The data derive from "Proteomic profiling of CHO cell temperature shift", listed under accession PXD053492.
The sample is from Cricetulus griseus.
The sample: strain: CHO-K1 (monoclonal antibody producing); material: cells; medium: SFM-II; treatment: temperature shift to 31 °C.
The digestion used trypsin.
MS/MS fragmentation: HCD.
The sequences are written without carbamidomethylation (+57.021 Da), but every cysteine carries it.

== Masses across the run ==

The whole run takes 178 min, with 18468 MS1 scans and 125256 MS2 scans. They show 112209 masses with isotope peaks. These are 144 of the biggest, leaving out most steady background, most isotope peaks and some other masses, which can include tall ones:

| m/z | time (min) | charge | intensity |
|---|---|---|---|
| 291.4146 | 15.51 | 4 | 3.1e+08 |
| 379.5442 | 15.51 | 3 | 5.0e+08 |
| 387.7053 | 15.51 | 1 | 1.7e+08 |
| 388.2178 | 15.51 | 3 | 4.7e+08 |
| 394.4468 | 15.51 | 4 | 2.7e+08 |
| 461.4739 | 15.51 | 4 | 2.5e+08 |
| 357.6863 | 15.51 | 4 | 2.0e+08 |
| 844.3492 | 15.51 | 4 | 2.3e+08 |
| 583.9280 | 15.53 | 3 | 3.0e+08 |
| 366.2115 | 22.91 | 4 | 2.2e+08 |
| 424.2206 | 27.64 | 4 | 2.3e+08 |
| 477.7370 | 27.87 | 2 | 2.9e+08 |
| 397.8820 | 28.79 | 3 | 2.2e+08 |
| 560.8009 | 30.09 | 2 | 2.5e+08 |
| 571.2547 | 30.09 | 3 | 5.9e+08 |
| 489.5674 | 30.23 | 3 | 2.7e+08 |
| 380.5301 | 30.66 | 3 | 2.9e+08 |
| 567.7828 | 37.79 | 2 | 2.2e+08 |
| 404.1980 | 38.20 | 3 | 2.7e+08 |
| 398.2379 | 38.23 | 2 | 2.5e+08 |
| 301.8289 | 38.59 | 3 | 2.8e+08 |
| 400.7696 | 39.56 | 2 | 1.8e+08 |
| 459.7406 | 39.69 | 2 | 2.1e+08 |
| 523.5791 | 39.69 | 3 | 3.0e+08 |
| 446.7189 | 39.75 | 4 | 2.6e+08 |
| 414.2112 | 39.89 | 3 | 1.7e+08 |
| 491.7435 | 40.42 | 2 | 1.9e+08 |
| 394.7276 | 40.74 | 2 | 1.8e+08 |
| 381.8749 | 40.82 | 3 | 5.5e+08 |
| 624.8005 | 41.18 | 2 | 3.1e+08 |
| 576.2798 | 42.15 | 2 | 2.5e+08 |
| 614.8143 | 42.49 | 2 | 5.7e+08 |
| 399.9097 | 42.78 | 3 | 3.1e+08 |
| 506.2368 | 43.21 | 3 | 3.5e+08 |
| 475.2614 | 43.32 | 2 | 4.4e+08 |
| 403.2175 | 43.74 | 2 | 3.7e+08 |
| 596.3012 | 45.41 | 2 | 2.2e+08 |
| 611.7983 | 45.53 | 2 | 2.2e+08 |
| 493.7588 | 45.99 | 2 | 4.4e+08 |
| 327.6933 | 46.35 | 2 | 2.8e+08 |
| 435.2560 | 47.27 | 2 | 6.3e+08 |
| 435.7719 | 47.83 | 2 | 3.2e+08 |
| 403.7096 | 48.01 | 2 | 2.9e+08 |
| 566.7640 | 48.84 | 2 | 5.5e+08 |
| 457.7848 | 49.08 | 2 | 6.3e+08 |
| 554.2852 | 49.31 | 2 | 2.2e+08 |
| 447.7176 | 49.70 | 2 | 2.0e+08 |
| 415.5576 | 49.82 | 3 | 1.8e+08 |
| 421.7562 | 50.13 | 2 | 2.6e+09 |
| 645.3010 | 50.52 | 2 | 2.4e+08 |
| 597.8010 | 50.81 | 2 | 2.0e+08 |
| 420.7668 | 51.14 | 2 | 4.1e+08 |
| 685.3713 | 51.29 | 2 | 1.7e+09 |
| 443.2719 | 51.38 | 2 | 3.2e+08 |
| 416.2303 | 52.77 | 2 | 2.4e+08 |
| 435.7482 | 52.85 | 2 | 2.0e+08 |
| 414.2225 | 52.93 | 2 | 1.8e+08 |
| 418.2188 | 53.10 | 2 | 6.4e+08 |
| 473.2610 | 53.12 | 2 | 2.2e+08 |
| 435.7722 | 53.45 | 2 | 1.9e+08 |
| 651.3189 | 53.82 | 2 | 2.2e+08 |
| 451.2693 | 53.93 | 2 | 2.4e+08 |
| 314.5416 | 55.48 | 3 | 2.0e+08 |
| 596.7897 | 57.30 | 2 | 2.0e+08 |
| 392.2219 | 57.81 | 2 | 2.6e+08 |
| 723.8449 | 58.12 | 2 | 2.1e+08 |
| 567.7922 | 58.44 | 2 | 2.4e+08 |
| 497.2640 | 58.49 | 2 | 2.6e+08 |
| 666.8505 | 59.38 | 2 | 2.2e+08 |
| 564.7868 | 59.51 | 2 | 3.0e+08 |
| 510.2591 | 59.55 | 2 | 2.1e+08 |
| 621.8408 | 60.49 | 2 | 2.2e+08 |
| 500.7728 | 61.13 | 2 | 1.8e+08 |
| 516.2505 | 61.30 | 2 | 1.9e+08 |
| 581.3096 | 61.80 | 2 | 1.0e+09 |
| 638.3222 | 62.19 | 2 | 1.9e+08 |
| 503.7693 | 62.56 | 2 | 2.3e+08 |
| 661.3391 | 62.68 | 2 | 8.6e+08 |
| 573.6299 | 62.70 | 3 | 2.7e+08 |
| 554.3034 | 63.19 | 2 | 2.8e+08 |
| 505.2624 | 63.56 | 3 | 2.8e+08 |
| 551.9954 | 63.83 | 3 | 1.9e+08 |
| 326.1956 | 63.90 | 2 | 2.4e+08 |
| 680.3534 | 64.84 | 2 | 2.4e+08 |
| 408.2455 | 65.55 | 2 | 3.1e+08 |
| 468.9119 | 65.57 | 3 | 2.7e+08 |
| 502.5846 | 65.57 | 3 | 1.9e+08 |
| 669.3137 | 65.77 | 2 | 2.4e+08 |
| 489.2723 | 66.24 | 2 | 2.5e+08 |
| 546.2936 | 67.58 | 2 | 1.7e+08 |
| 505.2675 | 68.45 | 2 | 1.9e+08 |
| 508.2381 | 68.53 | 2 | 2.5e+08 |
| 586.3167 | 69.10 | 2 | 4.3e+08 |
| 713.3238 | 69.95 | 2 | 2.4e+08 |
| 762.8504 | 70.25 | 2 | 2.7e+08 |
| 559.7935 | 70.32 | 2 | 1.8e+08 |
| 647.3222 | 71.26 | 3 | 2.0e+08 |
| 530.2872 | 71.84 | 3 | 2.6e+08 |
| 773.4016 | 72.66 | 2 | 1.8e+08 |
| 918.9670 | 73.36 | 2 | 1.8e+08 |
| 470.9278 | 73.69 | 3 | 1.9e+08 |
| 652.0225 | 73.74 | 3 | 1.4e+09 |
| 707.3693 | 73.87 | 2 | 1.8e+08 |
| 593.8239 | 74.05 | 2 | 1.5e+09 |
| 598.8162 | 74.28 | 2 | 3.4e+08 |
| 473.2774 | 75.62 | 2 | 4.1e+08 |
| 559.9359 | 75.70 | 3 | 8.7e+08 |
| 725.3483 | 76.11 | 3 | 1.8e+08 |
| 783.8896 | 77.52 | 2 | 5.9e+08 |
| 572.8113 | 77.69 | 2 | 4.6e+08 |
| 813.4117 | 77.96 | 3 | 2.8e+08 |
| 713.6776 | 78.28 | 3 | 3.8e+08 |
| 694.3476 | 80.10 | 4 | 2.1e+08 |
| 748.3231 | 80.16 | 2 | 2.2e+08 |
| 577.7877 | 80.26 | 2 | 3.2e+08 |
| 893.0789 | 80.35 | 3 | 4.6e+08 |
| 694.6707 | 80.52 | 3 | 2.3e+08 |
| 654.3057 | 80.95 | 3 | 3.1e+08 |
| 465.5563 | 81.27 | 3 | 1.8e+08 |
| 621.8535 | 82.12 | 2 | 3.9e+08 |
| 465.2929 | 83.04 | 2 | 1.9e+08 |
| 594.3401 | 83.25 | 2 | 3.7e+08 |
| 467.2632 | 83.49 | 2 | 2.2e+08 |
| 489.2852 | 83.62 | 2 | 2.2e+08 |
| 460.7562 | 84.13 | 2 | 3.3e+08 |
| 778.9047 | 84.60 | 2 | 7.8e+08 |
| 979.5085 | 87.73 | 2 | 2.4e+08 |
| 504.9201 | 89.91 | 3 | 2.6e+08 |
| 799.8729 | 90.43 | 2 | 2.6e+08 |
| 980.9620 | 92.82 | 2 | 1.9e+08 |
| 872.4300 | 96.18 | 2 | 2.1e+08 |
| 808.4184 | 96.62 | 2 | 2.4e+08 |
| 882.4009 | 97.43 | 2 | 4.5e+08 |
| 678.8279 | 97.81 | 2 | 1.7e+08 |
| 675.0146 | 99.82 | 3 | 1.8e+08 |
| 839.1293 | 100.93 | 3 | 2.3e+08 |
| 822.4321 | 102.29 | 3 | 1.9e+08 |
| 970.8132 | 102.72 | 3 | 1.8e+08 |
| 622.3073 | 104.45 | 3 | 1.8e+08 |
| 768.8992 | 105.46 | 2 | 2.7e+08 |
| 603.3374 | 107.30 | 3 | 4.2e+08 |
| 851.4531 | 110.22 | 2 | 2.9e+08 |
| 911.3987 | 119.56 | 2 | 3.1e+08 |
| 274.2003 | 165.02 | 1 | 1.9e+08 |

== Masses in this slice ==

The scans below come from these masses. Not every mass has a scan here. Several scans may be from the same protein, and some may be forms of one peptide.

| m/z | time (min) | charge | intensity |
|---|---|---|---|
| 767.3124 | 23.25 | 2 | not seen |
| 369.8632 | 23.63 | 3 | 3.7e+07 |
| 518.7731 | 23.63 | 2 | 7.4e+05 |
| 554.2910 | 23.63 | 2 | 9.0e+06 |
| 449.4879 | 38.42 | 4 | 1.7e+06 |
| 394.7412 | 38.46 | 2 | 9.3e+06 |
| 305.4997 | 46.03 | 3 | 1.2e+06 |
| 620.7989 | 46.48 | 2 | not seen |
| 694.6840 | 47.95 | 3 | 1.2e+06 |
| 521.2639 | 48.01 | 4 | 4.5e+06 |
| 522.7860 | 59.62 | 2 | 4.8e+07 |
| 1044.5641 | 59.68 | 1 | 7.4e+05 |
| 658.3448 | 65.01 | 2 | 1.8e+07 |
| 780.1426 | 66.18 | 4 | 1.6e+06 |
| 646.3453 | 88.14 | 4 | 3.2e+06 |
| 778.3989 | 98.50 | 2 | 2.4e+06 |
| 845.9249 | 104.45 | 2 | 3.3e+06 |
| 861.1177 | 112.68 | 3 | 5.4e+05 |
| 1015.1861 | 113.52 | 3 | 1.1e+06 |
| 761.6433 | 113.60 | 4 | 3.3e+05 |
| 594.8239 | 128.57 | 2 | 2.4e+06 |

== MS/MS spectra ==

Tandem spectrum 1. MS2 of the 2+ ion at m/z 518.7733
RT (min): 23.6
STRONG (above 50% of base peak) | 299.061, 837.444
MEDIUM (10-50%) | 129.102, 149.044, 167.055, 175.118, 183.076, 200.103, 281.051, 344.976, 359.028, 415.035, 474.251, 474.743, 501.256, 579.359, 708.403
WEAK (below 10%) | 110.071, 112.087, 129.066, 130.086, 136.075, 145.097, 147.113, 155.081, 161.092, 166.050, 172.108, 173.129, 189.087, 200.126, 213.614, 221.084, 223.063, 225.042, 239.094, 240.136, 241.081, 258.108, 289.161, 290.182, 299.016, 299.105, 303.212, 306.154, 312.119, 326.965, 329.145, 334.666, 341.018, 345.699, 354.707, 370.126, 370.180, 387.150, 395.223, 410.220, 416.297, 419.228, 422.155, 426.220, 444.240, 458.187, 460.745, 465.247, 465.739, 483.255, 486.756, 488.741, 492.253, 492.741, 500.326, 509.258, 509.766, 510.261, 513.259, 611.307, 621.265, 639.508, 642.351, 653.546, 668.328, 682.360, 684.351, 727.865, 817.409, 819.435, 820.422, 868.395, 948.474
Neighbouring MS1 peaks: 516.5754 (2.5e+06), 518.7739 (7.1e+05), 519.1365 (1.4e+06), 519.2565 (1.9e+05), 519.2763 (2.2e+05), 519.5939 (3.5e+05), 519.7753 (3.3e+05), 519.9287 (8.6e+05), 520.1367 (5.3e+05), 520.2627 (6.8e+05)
Proposed peptides:
1. AQEEYIKR (0.99)
Protein: Fructose-bisphosphate aldolase (Aldoa, A0A061IB69)
What each peak is: 175.118 (y1) | 303.212 (y2) | 416.297 (y3) | 579.359 (y4) | 290.182 (y4(2+)) | 708.403 (y5) | 354.707 (y5(2+)) | 837.444 (y6) | 419.228 (y6(2+)) | 483.255 (y7(2+)) | 200.103 (b2) | 329.145 (b3) | 458.187 (b4) | 345.699 (y5-H2O(2+)) | 819.435 (y6-H2O) | 820.422 (y6-NH3) | 410.220 (y6-H2O(2+)) | 948.474 (y7-NH3) | 474.251 (y7-H2O(2+)) | 474.743 (y7-NH3(2+)) | 183.076 (b2-NH3) | 312.119 (b3-NH3) | 172.108 (a2) | 509.766 (precursor-H2O(2+)) | 510.261 (precursor-NH3(2+)) | 258.108 (int(QE)) | 387.150 (int(QEE)) | 422.155 (int(EEY)) | 112.087 (immonium R-NH3) | 136.075 (immonium Y)

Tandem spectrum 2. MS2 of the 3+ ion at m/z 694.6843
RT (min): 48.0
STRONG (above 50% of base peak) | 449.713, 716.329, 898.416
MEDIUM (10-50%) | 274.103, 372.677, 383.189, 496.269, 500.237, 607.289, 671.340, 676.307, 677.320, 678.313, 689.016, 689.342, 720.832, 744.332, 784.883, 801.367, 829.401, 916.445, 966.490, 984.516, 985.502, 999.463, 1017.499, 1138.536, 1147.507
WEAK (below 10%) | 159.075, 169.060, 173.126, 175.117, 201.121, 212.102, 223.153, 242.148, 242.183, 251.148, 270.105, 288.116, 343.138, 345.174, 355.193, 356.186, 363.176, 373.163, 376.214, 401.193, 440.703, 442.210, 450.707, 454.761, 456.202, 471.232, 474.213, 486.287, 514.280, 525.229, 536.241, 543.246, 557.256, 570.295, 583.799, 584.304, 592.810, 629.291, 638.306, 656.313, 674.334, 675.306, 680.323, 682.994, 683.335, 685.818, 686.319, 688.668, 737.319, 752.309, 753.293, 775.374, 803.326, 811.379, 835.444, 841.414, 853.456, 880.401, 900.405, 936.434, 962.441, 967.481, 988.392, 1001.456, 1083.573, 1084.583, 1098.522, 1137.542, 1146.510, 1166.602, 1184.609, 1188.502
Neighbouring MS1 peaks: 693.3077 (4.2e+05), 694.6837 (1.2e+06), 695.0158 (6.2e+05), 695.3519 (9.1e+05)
Proposed peptides:
1. EGTLLKPNMVTPGHACTQK (0.99)
Protein: Fructose-bisphosphate aldolase (Aldoa, A0A061IB69)
What each peak is: 376.214 (y3) | 536.241 (y4) | 607.289 (y5) | 744.332 (y6) | 372.677 (y6(2+)) | 801.367 (y7) | 401.193 (y7(2+)) | 898.416 (y8) | 449.713 (y8(2+)) | 999.463 (y9) | 500.237 (y9(2+)) | 1098.522 (y10) | 720.832 (y13(2+)) | 784.883 (y14(2+)) | 841.414 (y15(2+)) | 288.116 (b3) | 514.280 (b5) | 853.456 (b8) | 984.516 (b9) | 1083.573 (b10) | 1184.609 (b11) | 592.810 (b11(2+)) | 880.401 (y8-H2O) | 440.703 (y8-H2O(2+)) | 169.060 (b2-H2O) | 270.105 (b3-H2O) | 383.189 (b4-H2O) | 496.269 (b5-H2O) | 835.444 (b8-H2O) | 966.490 (b9-H2O) | 967.481 (b9-NH3) | 1166.602 (b11-H2O) | 584.304 (b11-NH3(2+)) | 159.075 (a2) | 486.287 (a5) | 688.668 (precursor-H2O(3+)) | 689.016 (precursor-NH3(3+)) | 173.126 (int(VT-CO)) | 201.121 (int(VT)) | 212.102 (int(PN)) | 242.183 (int(LK)) | 355.193 (int(VTPG)) | 363.176 (int(PGHA)) | 442.210 (int(PNMV)) | 471.232 (int(KPNM)) | 1084.583 (b10 isotope)

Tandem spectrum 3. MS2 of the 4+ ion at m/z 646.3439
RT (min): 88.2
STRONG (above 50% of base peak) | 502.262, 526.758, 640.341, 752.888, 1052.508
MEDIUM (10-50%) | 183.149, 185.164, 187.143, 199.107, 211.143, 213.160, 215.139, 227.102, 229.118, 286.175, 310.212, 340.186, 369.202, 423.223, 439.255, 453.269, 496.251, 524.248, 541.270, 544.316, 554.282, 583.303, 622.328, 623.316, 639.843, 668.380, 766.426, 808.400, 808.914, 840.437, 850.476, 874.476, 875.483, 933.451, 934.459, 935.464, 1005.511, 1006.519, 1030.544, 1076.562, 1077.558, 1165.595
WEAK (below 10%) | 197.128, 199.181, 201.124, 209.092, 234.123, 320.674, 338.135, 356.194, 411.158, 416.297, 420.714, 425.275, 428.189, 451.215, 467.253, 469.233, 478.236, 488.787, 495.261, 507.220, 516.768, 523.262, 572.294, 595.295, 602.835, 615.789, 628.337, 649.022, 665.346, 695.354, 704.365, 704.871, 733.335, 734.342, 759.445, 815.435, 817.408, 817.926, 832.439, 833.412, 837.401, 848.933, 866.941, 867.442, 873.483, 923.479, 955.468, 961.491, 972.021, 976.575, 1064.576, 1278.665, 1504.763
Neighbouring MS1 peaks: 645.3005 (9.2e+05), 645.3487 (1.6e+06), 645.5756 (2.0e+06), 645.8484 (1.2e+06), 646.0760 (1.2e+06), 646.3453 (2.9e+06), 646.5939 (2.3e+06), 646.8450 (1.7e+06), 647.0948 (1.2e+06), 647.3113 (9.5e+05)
Proposed peptides:
1. QQNGIVPIVEPEILPDGDHDLKR (0.99)
Protein: Fructose-bisphosphate aldolase (Aldoa, A0A061IB69)
What each peak is: 416.297 (y3) | 668.380 (y5) | 840.437 (y7) | 420.714 (y7(2+)) | 955.468 (y8) | 478.236 (y8(2+)) | 1052.508 (y9) | 526.758 (y9(2+)) | 1165.595 (y10) | 583.303 (y10(2+)) | 1278.665 (y11) | 639.843 (y11(2+)) | 704.365 (y12(2+)) | 1504.763 (y13) | 752.888 (y13(2+)) | 502.262 (y13(3+)) | 817.408 (y14(2+)) | 866.941 (y15(2+)) | 923.479 (y16(2+)) | 972.021 (y17(2+)) | 428.189 (b4) | 541.270 (b5) | 640.341 (b6) | 850.476 (b8) | 469.233 (y8-H2O(2+)) | 695.354 (y12-H2O(2+)) | 808.400 (y14-H2O(2+)) | 411.158 (b4-NH3) | 523.262 (b5-H2O) | 524.248 (b5-NH3) | 622.328 (b6-H2O) | 623.316 (b6-NH3) | 183.149 (int(PI-CO)) | 185.164 (int(IV-CO)) | 197.128 (int(VP)) | 199.107 (int(EP-CO)) | 201.124 (int(VE-CO)) | 209.092 (int(EP-H2O)) | 211.143 (int(PI)) | 213.160 (int(IV)) | 227.102 (int(EP)) | 229.118 (int(VE)) | 310.212 (int(IVP)) | 340.186 (int(PEI)) | 439.255 (int(PIVE)) | 453.269 (int(PEIL)) | 665.346 (int(PIVEPE)) | 704.871 (y12(2+) isotope) | 867.442 (y15(2+) isotope)

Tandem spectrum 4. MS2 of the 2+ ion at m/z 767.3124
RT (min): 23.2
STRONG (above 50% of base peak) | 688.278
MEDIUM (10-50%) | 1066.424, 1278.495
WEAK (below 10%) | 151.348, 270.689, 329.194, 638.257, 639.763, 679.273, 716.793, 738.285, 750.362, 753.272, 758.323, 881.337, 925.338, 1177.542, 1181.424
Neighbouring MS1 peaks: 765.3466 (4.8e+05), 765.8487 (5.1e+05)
Proposed peptides:
1. TGPPDGQQDSECSR (0.99)
Protein: Gamma-taxilin (Txlng, A0A061HYT0)
What each peak is: 638.257 (y5) | 753.272 (y6) | 881.337 (y7) | 1066.424 (y9) | 1278.495 (y11) | 639.763 (y11(2+)) | 688.278 (y12(2+)) | 716.793 (y13(2+)) | 679.273 (y12-H2O(2+)) | 758.323 (precursor-H2O(2+))

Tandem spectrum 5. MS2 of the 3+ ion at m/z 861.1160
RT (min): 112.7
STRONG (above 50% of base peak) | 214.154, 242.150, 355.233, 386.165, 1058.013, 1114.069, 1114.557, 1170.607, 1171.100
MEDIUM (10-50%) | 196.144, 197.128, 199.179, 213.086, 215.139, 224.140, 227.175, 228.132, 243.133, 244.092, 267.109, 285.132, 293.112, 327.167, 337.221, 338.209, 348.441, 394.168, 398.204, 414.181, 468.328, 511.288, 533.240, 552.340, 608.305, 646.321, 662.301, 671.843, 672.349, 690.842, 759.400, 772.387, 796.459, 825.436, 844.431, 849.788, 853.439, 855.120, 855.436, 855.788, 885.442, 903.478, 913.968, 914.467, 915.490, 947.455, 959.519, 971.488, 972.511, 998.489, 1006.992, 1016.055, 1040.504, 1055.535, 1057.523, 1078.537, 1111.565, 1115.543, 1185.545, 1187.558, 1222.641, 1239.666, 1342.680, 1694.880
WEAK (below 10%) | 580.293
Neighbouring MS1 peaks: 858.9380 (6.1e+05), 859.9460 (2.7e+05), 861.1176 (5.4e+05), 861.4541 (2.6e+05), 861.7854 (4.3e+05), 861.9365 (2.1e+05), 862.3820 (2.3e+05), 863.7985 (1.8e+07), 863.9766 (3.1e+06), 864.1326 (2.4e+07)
Proposed peptides:
1. QLLLTADDRVNPCIGGVILFHET (0.99)
Protein: Fructose-bisphosphate aldolase (Aldoa, A0A061IB69)
What each peak is: 386.165 (y3) | 533.240 (y4) | 646.321 (y5) | 759.400 (y6) | 915.490 (y8) | 972.511 (y9) | 1342.680 (y12) | 671.843 (y12(2+)) | 913.968 (y16(2+)) | 971.488 (y17(2+)) | 1006.992 (y18(2+)) | 1057.523 (y19(2+)) | 1114.069 (y20(2+)) | 1170.607 (y21(2+)) | 242.150 (b2) | 355.233 (b3) | 1239.666 (b11) | 1694.880 (y15-NH3) | 998.489 (y18-NH3(2+)) | 224.140 (b2-H2O) | 337.221 (b3-H2O) | 338.209 (b3-NH3) | 552.340 (b5-NH3) | 853.439 (b8-NH3) | 1222.641 (b11-NH3) | 903.478 (b17-NH3(2+)) | 959.519 (b18-H2O(2+)) | 1016.055 (b19-H2O(2+)) | 214.154 (a2) | 855.120 (precursor-H2O(3+)) | 855.436 (precursor-NH3(3+)) | 197.128 (int(LT-H2O)) | 199.179 (int(LL-CO)) | 215.139 (int(LT)) | 227.175 (int(LL)) | 228.132 (int(IGG)) | 267.109 (int(HE)) | 285.132 (int(FH)) | 672.349 (y12(2+) isotope) | 914.467 (y16(2+) isotope) | 1171.100 (y21(2+) isotope)

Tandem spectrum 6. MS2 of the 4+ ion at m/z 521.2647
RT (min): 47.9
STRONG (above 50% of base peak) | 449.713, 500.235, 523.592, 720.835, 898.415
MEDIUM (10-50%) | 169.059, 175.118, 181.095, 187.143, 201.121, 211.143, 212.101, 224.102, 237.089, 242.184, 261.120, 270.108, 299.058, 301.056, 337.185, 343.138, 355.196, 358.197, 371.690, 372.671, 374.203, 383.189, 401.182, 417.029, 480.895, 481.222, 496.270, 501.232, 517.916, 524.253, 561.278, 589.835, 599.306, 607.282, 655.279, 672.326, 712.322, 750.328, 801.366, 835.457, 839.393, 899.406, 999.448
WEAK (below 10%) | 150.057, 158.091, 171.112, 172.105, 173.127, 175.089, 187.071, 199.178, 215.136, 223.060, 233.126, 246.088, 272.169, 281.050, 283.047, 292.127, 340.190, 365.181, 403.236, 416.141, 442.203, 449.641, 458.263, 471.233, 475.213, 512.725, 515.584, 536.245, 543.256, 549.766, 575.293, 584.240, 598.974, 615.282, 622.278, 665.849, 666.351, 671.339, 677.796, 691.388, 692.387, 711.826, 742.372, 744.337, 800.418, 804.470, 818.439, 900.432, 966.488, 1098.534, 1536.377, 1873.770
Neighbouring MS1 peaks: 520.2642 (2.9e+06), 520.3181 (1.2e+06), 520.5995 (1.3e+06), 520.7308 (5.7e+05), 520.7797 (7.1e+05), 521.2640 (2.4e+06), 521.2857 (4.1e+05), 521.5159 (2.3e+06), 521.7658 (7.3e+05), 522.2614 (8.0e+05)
The same neutral mass as scan 2, in a different charge state and at about the same time. Shared peaks include scan 2's y7, y7(2+), y8, y8(2+), y9, y9(2+), y10 and y13(2+).
Proposed peptides:
1. EGTLLKPNMVTPGHACTQK (0.99)
Protein: Fructose-bisphosphate aldolase (Aldoa, A0A061IB69)
What each peak is: 536.245 (y4) | 607.282 (y5) | 744.337 (y6) | 372.671 (y6(2+)) | 801.366 (y7) | 401.182 (y7(2+)) | 898.415 (y8) | 449.713 (y8(2+)) | 999.448 (y9) | 500.235 (y9(2+)) | 1098.534 (y10) | 549.766 (y10(2+)) | 615.282 (y11(2+)) | 672.326 (y12(2+)) | 720.835 (y13(2+)) | 480.895 (y13(3+)) | 523.592 (y14(3+)) | 561.278 (y15(3+)) | 598.974 (y16(3+)) | 187.071 (b2) | 711.826 (y13-H2O(2+)) | 712.322 (y13-NH3(2+)) | 169.059 (b2-H2O) | 270.108 (b3-H2O) | 383.189 (b4-H2O) | 496.270 (b5-H2O) | 835.457 (b8-H2O) | 966.488 (b9-H2O) | 173.127 (int(VT-CO)) | 187.143 (int(TL-CO)) | 201.121 (int(VT)) | 212.101 (int(PN)) | 215.136 (int(TL)) | 242.184 (int(LK)) | 246.088 (int(NM)) | 355.196 (int(VTPG)) | 471.233 (int(KPNM)) | 543.256 (int(PNMVT)) | 599.306 (y16(3+) isotope)

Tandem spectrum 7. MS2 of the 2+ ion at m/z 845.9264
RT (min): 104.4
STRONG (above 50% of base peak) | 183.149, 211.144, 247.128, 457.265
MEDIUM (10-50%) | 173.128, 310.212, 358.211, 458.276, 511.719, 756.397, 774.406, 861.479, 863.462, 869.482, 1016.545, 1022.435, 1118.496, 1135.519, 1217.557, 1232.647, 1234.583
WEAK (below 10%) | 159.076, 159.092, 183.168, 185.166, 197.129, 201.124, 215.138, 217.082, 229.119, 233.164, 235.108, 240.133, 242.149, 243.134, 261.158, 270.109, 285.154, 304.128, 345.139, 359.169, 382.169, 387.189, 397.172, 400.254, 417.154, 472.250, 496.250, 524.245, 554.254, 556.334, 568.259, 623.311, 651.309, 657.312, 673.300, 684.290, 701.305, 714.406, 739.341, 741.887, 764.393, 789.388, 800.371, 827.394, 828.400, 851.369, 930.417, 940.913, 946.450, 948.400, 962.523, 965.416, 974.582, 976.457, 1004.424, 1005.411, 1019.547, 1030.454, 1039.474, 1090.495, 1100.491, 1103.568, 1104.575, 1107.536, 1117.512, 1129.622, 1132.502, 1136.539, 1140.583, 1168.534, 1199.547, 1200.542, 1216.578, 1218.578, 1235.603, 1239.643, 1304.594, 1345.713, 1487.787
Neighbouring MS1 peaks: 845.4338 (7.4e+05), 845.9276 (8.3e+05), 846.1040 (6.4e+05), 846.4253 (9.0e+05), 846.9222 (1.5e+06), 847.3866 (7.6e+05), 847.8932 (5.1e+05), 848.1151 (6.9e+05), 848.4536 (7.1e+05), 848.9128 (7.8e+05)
Proposed peptides:
1. YASICQQNGIVPIVE (0.98)
Protein: Fructose-bisphosphate aldolase (Aldoa, A0A061IB69)
What each peak is: 247.128 (y2) | 457.265 (y4) | 556.334 (y5) | 235.108 (b2) | 851.369 (b7) | 965.416 (b8) | 1022.435 (b9) | 1135.519 (b10) | 1234.583 (b11) | 229.119 (y2-H2O) | 304.128 (b3-H2O) | 1004.424 (b9-H2O) | 1005.411 (b9-NH3) | 1117.512 (b10-H2O) | 1118.496 (b10-NH3) | 1216.578 (b11-H2O) | 1217.557 (b11-NH3) | 285.154 (int(NGI)) | 310.212 (int(IVP)) | 417.154 (int(CQQ))

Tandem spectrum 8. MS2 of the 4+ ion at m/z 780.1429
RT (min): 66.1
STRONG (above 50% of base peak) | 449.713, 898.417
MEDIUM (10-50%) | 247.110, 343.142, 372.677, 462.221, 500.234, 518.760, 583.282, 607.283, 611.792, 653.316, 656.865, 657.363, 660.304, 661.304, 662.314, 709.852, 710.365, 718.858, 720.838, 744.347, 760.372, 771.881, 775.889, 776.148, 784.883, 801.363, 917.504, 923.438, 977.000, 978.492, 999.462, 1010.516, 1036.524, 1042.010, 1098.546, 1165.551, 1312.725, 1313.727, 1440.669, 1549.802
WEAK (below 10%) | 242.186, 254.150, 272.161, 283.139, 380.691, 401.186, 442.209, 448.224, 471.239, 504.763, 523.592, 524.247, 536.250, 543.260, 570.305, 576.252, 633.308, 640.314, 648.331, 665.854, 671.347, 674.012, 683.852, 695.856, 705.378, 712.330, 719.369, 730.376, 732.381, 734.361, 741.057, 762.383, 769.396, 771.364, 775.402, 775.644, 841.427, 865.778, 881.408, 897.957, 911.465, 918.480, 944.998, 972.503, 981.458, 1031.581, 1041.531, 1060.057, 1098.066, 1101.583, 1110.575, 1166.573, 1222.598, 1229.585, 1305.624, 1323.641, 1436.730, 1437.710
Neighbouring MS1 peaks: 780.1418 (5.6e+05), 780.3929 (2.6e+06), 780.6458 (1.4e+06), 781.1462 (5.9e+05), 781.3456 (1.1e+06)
Compared with scan 2, the neutral mass is about 1035.51 Da heavier. Shared peaks include that scan's y8, y8(2+), y9, y9(2+), y10, y13(2+), y14(2+) and y15(2+). Shifted by that mass, divided by the ion's charge: that scan's b3 to 1323.641 (b12 here), b5 to 1549.802 (b14 here), b11(2+) to 1110.575 (b20(2+) here).
Proposed peptides:
1. ALSDHHVYLEGTLLKPNMVTPGHACTQK (0.99)
Protein: Fructose-bisphosphate aldolase (Aldoa, A0A061IB69)
What each peak is: 536.250 (y4) | 607.283 (y5) | 744.347 (y6) | 372.677 (y6(2+)) | 801.363 (y7) | 401.186 (y7(2+)) | 898.417 (y8) | 449.713 (y8(2+)) | 999.462 (y9) | 500.234 (y9(2+)) | 1098.546 (y10) | 1229.585 (y11) | 1440.669 (y13) | 720.838 (y13(2+)) | 784.883 (y14(2+)) | 523.592 (y14(3+)) | 841.427 (y15(2+)) | 897.957 (y16(2+)) | 977.000 (y18(2+)) | 1041.531 (y19(2+)) | 1098.066 (y20(2+)) | 732.381 (y20(3+)) | 978.492 (y26(3+)) | 762.383 (y27(4+)) | 272.161 (b3) | 524.247 (b5) | 661.304 (b6) | 760.372 (b7) | 380.691 (b7(2+)) | 923.438 (b8) | 462.221 (b8(2+)) | 1036.524 (b9) | 518.760 (b9(2+)) | 1165.551 (b10) | 583.282 (b10(2+)) | 1222.598 (b11) | 611.792 (b11(2+)) | 1323.641 (b12) | 662.314 (b12(2+)) | 1436.730 (b13) | 718.858 (b13(2+)) | 1549.802 (b14) | 775.402 (b14(2+)) | 944.998 (b17(2+)) | 1010.516 (b18(2+)) | 674.012 (b18(3+)) | 1060.057 (b19(2+)) | 1110.575 (b20(2+)) | 881.408 (y8-NH3) | 981.458 (y9-H2O) | 712.330 (y13-NH3(2+)) | 254.150 (b3-H2O) | 1305.624 (b12-H2O) | 653.316 (b12-H2O(2+)) | 709.852 (b13-H2O(2+)) | 1101.583 (b20-H2O(2+)) | 633.308 (a6) | 775.644 (precursor-H2O(4+)) | 775.889 (precursor-NH3(4+)) | 242.186 (int(LK)) | 343.142 (int(PNM)) | 442.209 (int(PNMV)) | 471.239 (int(KPNM)) | 543.260 (int(PNMVT)) | 640.314 (int(PNMVTP))

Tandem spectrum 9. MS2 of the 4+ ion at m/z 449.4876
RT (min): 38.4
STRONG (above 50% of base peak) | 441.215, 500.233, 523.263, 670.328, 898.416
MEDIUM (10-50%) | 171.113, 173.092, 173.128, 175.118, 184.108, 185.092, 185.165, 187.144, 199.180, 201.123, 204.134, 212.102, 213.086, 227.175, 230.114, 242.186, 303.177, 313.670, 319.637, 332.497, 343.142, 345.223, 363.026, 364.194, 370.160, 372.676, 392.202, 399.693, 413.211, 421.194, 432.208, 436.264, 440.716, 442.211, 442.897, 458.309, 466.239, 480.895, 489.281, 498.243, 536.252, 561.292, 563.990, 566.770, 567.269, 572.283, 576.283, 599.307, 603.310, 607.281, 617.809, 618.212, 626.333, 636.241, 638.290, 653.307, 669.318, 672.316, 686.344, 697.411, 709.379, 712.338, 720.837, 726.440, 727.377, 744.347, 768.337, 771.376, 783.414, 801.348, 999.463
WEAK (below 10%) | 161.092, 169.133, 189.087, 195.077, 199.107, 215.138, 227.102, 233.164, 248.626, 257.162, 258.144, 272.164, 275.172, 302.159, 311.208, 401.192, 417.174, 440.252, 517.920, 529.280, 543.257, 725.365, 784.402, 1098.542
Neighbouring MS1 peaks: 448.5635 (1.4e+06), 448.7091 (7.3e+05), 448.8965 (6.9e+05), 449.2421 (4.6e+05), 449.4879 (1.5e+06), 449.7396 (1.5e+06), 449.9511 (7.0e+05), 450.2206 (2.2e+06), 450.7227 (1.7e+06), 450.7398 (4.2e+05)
Against scan 6, this peptide measures about 287.11 Da lighter. Recurring here: scan 6's y7(2+), y8, y9, y9(2+), y10, y12(2+), y13(2+) and y13(3+).
Proposed peptides:
1. LLKPNMVTPGHACTQK (0.99)
Protein: Fructose-bisphosphate aldolase (Aldoa, A0A061IB69)
What each peak is: 275.172 (y2) | 536.252 (y4) | 607.281 (y5) | 744.347 (y6) | 372.676 (y6(2+)) | 401.192 (y7(2+)) | 898.416 (y8) | 999.463 (y9) | 500.233 (y9(2+)) | 1098.542 (y10) | 672.316 (y12(2+)) | 720.837 (y13(2+)) | 480.895 (y13(3+)) | 561.292 (y15(3+)) | 227.175 (b2) | 697.411 (b6) | 257.162 (y2-H2O) | 258.144 (y2-NH3) | 440.716 (y8-H2O(2+)) | 712.338 (y13-NH3(2+)) | 169.133 (b3-H2O(2+)) | 440.252 (b8-H2O(2+)) | 489.281 (b9-NH3(2+)) | 199.180 (a2) | 343.142 (int(PNM)) | 442.211 (int(PNMV)) | 543.257 (int(PNMVT))

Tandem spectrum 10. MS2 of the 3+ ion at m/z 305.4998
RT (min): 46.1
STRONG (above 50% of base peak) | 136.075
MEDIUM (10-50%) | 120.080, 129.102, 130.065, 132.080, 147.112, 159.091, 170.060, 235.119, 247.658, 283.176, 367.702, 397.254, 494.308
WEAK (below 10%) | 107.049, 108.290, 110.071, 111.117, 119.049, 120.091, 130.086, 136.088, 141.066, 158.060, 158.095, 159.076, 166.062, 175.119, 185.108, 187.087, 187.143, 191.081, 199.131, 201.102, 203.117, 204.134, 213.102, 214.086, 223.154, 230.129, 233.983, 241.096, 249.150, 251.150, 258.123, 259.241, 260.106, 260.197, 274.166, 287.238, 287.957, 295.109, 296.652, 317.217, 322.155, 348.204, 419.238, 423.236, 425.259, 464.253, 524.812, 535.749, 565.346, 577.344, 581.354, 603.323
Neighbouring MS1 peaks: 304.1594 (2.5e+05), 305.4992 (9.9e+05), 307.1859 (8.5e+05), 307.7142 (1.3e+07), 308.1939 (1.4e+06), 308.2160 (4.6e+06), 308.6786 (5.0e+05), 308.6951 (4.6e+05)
Proposed peptides:
1. YWAPHIK (0.99)
Protein: RNA helicase aquarius (Aqr, A0A8C2MRH8)
What each peak is: 147.112 (y1) | 260.197 (y2) | 397.254 (y3) | 199.131 (y3(2+)) | 494.308 (y4) | 247.658 (y4(2+)) | 565.346 (y5) | 283.176 (y5(2+)) | 129.102 (y1-H2O) | 130.086 (y1-NH3) | 367.702 (y6-NH3(2+)) | 322.155 (a2) | 223.154 (int(HI-CO)) | 230.129 (int(WA-CO)) | 235.119 (int(PH)) | 251.150 (int(HI)) | 258.123 (int(WA)) | 348.204 (int(PHI)) | 419.238 (int(APHI)) | 110.071 (immonium H) | 136.075 (immonium Y) | 159.091 (immonium W)

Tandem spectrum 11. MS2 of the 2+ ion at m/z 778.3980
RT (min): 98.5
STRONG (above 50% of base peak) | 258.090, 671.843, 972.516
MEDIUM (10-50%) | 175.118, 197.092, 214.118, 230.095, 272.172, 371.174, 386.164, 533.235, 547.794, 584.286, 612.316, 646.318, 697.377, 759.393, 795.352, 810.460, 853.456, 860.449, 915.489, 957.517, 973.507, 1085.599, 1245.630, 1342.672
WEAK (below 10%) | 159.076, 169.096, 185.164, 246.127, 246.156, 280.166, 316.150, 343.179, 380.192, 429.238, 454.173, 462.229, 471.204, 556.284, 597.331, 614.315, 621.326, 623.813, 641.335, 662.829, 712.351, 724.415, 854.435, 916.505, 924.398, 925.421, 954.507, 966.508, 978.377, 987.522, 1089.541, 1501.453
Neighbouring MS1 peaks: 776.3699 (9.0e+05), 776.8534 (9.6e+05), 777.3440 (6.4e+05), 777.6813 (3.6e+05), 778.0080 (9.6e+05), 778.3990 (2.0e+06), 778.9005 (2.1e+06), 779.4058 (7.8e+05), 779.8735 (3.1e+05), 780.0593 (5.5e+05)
Against scan 5, the neutral mass is about 1025.54 Da lighter. Shared peaks include scan 5's y3, y4, y5, y6, y8, y9, y12 and y12(2+). Moved by the same mass: that scan's b11 to 214.118 (b2 here).
Proposed peptides:
1. VNPCIGGVILFHET (0.99)
Protein: Fructose-bisphosphate aldolase (Aldoa, A0A061IB69)
What each peak is: 386.164 (y3) | 533.235 (y4) | 646.318 (y5) | 759.393 (y6) | 915.489 (y8) | 972.516 (y9) | 1085.599 (y10) | 1245.630 (y11) | 1342.672 (y12) | 671.843 (y12(2+)) | 214.118 (b2) | 471.204 (b4) | 584.286 (b5) | 954.507 (y9-H2O) | 614.315 (y11-H2O(2+)) | 662.829 (y12-H2O(2+)) | 197.092 (b2-NH3) | 454.173 (b4-NH3) | 230.095 (int(PC-CO)) | 258.090 (int(PC)) | 371.174 (int(PCI))

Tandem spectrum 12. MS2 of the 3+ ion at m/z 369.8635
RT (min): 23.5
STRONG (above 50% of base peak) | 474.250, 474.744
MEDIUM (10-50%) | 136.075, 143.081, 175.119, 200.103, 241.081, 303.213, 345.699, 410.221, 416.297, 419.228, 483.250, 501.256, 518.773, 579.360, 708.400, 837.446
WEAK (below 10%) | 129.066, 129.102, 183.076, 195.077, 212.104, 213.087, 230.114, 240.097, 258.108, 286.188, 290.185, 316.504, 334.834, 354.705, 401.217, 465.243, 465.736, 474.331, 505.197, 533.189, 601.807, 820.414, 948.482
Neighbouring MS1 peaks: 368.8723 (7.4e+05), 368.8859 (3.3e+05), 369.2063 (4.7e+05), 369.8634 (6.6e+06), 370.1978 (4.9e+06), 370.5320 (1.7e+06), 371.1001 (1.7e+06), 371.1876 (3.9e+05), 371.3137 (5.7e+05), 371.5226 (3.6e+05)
Compared with scan 1, the neutral mass is about 71.04 Da heavier. The two peak together, so the shorter may have broken off the longer in the ion source. Recurring here: that scan's y3, y4, y4(2+), y5, y5(2+), y6, y6(2+) and y7(2+).
Proposed peptides:
1. AAQEEYIKR (0.99)
Protein: Fructose-bisphosphate aldolase (Aldoa, A0A061IB69)
What each peak is: 175.119 (y1) | 303.213 (y2) | 416.297 (y3) | 579.360 (y4) | 290.185 (y4(2+)) | 708.400 (y5) | 354.705 (y5(2+)) | 837.446 (y6) | 419.228 (y6(2+)) | 483.250 (y7(2+)) | 518.773 (y8(2+)) | 143.081 (b2) | 286.188 (y2-NH3) | 345.699 (y5-H2O(2+)) | 820.414 (y6-NH3) | 410.221 (y6-H2O(2+)) | 948.482 (y7-NH3) | 474.250 (y7-H2O(2+)) | 474.744 (y7-NH3(2+)) | 200.103 (int(AQ)) | 230.114 (int(QE-CO)) | 240.097 (int(QE-H2O)) | 258.108 (int(QE)) | 136.075 (immonium Y)

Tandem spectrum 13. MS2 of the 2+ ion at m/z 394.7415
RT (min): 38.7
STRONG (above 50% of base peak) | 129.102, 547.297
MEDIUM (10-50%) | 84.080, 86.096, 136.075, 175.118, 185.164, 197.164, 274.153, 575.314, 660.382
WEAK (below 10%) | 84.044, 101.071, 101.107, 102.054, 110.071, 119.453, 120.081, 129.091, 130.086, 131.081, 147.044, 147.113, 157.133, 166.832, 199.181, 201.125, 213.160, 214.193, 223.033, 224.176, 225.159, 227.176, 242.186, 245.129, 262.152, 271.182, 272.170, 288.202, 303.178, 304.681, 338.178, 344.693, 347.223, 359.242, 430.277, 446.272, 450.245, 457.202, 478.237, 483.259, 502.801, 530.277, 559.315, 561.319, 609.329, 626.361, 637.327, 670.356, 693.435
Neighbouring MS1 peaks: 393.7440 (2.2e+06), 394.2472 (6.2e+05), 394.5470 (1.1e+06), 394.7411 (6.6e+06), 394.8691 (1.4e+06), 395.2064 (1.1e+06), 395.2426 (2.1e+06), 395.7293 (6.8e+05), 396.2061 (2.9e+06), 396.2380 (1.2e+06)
Proposed peptides:
1. KVMAAIR (0.99)
Protein: Protein FAM179A (I79_002001, G3GW84)
What each peak is: 175.118 (y1) | 288.202 (y2) | 359.242 (y3) | 430.277 (y4) | 561.319 (y5) | 660.382 (y6) | 271.182 (y2-NH3) | 101.107 (a1) | 84.080 (immonium K-NH3) | 86.096 (immonium L/I)

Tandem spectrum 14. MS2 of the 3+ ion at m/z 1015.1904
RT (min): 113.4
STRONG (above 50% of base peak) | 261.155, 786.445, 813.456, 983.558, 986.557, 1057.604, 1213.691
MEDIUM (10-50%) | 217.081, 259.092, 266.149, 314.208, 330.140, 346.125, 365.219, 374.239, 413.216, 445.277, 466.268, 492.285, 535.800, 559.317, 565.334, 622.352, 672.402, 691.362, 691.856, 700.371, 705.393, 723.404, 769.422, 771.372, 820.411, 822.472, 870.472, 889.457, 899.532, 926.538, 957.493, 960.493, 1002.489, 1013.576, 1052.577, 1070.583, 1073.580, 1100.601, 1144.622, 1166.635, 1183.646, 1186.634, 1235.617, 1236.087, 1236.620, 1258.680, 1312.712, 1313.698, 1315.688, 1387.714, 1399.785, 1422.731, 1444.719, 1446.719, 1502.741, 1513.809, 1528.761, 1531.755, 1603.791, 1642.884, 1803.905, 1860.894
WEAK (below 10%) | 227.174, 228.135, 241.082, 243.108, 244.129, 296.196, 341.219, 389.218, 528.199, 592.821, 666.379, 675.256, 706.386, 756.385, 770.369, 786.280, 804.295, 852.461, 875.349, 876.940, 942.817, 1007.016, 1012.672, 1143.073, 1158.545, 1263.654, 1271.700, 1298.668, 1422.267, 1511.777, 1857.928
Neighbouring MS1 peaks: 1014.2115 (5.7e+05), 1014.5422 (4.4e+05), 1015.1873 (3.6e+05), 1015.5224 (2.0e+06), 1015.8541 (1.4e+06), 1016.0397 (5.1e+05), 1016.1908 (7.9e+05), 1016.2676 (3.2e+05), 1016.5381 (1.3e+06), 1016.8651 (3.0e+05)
Proposed peptides:
1. TVPPAVTGVTFLSGGQSEEEASINLNAINK (0.99)
Protein: Fructose-bisphosphate aldolase (Aldoa, A0A061IB69)
What each peak is: 261.155 (y2) | 374.239 (y3) | 445.277 (y4) | 559.317 (y5) | 672.402 (y6) | 786.445 (y7) | 899.532 (y8) | 986.557 (y9) | 1057.604 (y10) | 1186.634 (y11) | 1315.688 (y12) | 1444.719 (y13) | 1531.755 (y14) | 1860.894 (y18) | 466.268 (b5) | 565.334 (b6) | 666.379 (b7) | 723.404 (b8) | 822.472 (b9) | 1070.583 (b11) | 1857.928 (b19) | 244.129 (y2-NH3) | 769.422 (y7-NH3) | 1298.668 (y12-NH3) | 705.393 (b8-H2O) | 1052.577 (b11-H2O) | 243.108 (int(GGQ)) | 266.149 (int(PPA)) | 330.140 (int(SGGQ)) | 341.219 (int(INL)) | 346.125 (int(SEE)) | 365.219 (int(VPPA)) | 413.216 (int(NLNA))
Another precursor seems to contribute: LISLTDENALAGNEELTVK/2 at m/z 1015.53, with 227.174 (b2) | 314.208 (b3) | 889.457 (y8) | 957.493 (b9) | 960.493 (y9) | 1073.580 (y10) | 1144.622 (y11) | 1502.741 (y14) | 1803.905 (y17)

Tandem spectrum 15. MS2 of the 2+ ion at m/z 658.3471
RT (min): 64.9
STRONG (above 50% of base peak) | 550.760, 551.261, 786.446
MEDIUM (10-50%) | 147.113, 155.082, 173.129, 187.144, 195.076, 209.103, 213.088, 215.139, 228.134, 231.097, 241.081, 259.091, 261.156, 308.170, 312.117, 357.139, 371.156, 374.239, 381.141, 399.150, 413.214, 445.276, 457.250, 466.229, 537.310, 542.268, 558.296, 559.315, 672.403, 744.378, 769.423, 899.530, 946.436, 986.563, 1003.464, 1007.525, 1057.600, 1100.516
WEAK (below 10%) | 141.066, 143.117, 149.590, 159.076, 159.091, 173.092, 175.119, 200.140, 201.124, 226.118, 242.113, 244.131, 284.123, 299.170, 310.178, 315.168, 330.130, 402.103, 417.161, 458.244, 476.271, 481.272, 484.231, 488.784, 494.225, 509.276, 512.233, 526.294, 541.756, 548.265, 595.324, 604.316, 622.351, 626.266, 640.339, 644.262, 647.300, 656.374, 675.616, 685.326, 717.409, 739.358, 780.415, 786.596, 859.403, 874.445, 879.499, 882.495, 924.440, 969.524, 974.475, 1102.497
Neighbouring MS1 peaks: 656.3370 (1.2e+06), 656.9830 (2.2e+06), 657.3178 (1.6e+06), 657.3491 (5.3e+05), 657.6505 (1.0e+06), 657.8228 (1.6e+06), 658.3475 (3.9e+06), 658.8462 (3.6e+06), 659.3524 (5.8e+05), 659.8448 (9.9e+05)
Compared with scan 14, the neutral mass is about 1727.87 Da lighter. The peaks in common include that scan's y3, y4, y5, y6, y7, y8, y9 and y10.
Proposed peptides:
1. EEASINLNAINK (0.99)
Protein: Fructose-bisphosphate aldolase (Aldoa, A0A061IB69)
What each peak is: 147.113 (y1) | 261.156 (y2) | 374.239 (y3) | 445.276 (y4) | 559.315 (y5) | 672.403 (y6) | 786.446 (y7) | 899.530 (y8) | 986.563 (y9) | 1057.600 (y10) | 259.091 (b2) | 330.130 (b3) | 417.161 (b4) | 244.131 (y2-NH3) | 769.423 (y7-NH3) | 241.081 (b2-H2O) | 312.117 (b3-H2O) | 399.150 (b4-H2O) | 512.233 (b5-H2O) | 739.358 (b7-H2O) | 924.440 (b9-H2O) | 231.097 (a2) | 141.066 (int(AS-H2O)) | 159.076 (int(AS)) | 173.129 (int(SI-CO)) | 200.140 (int(IN-CO)) | 201.124 (int(SI)) | 228.134 (int(IN)) | 299.170 (int(LNA)) | 315.168 (int(SIN)) | 413.214 (int(NLNA))

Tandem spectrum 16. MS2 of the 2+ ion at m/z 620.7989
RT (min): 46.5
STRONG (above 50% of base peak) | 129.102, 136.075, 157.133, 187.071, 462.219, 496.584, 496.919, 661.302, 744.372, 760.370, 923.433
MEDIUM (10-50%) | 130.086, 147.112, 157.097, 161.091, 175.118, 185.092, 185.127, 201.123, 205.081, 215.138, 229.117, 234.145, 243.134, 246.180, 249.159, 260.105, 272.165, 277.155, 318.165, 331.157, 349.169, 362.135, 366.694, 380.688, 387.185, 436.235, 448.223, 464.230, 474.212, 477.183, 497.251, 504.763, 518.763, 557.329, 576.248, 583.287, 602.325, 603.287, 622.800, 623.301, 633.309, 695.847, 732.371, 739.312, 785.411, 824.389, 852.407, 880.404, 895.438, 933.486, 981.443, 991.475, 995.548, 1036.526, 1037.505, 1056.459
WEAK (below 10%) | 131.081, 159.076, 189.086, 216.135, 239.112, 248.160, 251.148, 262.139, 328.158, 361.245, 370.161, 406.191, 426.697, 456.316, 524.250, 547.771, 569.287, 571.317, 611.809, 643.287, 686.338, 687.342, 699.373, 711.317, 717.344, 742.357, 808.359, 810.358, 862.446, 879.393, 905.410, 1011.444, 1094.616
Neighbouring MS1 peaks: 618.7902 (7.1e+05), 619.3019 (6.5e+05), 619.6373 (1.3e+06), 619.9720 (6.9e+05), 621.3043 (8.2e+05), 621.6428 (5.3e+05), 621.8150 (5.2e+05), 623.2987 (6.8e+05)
Relative to scan 8, the neutral mass is about 1876.96 Da lighter. The peaks in common include scan 8's b6, b7, b7(2+), b8, b8(2+), b9, b9(2+) and b10(2+).
Proposed peptides:
1. ALSDHHVYLEG (0.99)
Protein: Fructose-bisphosphate aldolase (Aldoa, A0A061IB69)
What each peak is: 205.081 (y2) | 318.165 (y3) | 717.344 (y6) | 1056.459 (y9) | 185.127 (b2) | 387.185 (b4) | 524.250 (b5) | 661.302 (b6) | 331.157 (b6(2+)) | 760.370 (b7) | 380.688 (b7(2+)) | 923.433 (b8) | 462.219 (b8(2+)) | 1036.526 (b9) | 518.763 (b9(2+)) | 583.287 (b10(2+)) | 187.071 (y2-H2O) | 643.287 (b6-H2O) | 742.357 (b7-H2O) | 905.410 (b8-H2O) | 157.133 (a2) | 633.309 (a6) | 732.371 (a7) | 895.438 (a8) | 477.183 (int(SDHH)) | 136.075 (immonium Y)

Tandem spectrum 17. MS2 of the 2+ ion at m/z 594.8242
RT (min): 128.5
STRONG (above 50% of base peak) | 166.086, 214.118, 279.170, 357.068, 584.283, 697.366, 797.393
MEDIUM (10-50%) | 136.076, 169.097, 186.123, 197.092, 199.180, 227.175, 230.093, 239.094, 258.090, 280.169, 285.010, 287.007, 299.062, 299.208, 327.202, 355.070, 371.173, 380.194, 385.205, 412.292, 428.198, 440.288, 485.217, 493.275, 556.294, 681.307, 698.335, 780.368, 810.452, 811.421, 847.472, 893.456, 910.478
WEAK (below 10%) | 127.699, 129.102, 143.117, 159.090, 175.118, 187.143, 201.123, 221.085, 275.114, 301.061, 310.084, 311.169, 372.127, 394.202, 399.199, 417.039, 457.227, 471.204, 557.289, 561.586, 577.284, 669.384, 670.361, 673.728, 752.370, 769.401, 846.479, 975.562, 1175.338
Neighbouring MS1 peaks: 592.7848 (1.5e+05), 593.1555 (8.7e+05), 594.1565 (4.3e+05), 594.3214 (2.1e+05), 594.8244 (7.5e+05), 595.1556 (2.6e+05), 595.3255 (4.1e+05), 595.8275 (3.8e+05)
Relative to scan 11, the neutral mass is about 367.15 Da lighter. Recurring here: scan 11's b2, b4 and b5. Moved by the same mass: that scan's y4 to 166.086 (y1 here), y5 to 279.170 (y2 here).
Proposed peptides:
1. VNPCIGGVILF (0.99)
Protein: Fructose-bisphosphate aldolase (Aldoa, A0A061IB69)
What each peak is: 166.086 (y1) | 279.170 (y2) | 214.118 (b2) | 311.169 (b3) | 471.204 (b4) | 584.283 (b5) | 797.393 (b8) | 910.478 (b9) | 197.092 (b2-NH3) | 780.368 (b8-NH3) | 893.456 (b9-NH3) | 186.123 (a2) | 769.401 (a8) | 199.180 (int(IL-CO)) | 227.175 (int(IL)) | 230.093 (int(PC-CO)) | 258.090 (int(PC)) | 327.202 (int(IGGV)) | 371.173 (int(PCI)) | 428.198 (int(PCIG)) | 485.217 (int(NPCI))

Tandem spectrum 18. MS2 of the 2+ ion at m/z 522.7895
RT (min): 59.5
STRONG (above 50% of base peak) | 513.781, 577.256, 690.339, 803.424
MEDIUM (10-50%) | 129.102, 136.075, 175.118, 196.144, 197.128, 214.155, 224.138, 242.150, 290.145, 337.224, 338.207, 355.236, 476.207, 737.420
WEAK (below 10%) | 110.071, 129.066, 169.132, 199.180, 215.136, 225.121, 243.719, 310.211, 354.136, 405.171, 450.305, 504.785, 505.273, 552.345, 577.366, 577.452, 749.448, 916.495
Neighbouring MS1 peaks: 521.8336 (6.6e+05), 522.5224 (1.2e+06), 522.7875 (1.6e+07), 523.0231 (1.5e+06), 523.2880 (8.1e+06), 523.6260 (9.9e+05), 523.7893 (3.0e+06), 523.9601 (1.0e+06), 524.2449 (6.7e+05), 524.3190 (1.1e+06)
Proposed peptides:
1. QLLLTADDR (0.90)
Protein: Fructose-bisphosphate aldolase (Aldoa, A0A061IB69)
What each peak is: 175.118 (y1) | 290.145 (y2) | 405.171 (y3) | 476.207 (y4) | 577.256 (y5) | 690.339 (y6) | 803.424 (y7) | 242.150 (b2) | 355.236 (b3) | 224.138 (b2-H2O) | 225.121 (b2-NH3) | 337.224 (b3-H2O) | 338.207 (b3-NH3) | 450.305 (b4-H2O) | 737.420 (b7-H2O) | 214.155 (a2) | 513.781 (precursor-H2O(2+)) | 197.128 (int(LT-H2O)) | 215.136 (int(LT))

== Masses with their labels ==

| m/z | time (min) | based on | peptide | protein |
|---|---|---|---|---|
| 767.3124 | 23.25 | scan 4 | TGPPDGQQDSECSR | Txlng |
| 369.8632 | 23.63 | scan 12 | AAQEEYIKR | Aldoa |
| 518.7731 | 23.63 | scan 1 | AQEEYIKR | Aldoa |
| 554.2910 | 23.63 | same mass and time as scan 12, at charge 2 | AAQEEYIKR | Aldoa |
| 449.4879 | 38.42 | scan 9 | LLKPNMVTPGHACTQK | Aldoa |
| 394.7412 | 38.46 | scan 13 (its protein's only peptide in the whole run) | KVMAAIR | Protein FAM179A (G3GW84) (rests on one peptide) |
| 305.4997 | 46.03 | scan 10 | YWAPHIK | Aqr |
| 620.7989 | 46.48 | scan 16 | ALSDHHVYLEG | Aldoa |
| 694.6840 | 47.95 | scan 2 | EGTLLKPNMVTPGHACTQK | Aldoa |
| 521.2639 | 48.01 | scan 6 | EGTLLKPNMVTPGHACTQK | Aldoa |
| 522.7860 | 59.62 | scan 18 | QLLLTADDR | Aldoa |
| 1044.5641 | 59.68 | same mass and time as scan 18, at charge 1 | QLLLTADDR | Aldoa |
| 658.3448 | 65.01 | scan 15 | EEASINLNAINK | Aldoa |
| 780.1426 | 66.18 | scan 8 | ALSDHHVYLEGTLLKPNMVTPGHACTQK | Aldoa |
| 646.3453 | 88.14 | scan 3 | QQNGIVPIVEPEILPDGDHDLKR | Aldoa |
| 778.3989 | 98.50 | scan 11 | VNPCIGGVILFHET | Aldoa |
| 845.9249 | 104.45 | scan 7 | YASICQQNGIVPIVE | Aldoa |
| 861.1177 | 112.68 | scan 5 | QLLLTADDRVNPCIGGVILFHET | Aldoa |
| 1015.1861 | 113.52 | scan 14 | TVPPAVTGVTFLSGGQSEEEASINLNAINK | Aldoa |
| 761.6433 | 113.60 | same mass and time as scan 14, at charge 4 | TVPPAVTGVTFLSGGQSEEEASINLNAINK | Aldoa |
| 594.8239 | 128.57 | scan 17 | VNPCIGGVILF | Aldoa |

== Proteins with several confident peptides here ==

- Scans 1, 2, 3, 5, 6, 7, 8, 9, 11, 12, 14, 15, 16, 17 and 18: 14 peptides of Fructose-bisphosphate aldolase (Aldoa, A0A061IB69). These scans cover residues 115-137, 228-255, 270-297, 314-343 and 377-385 of its 418 residues.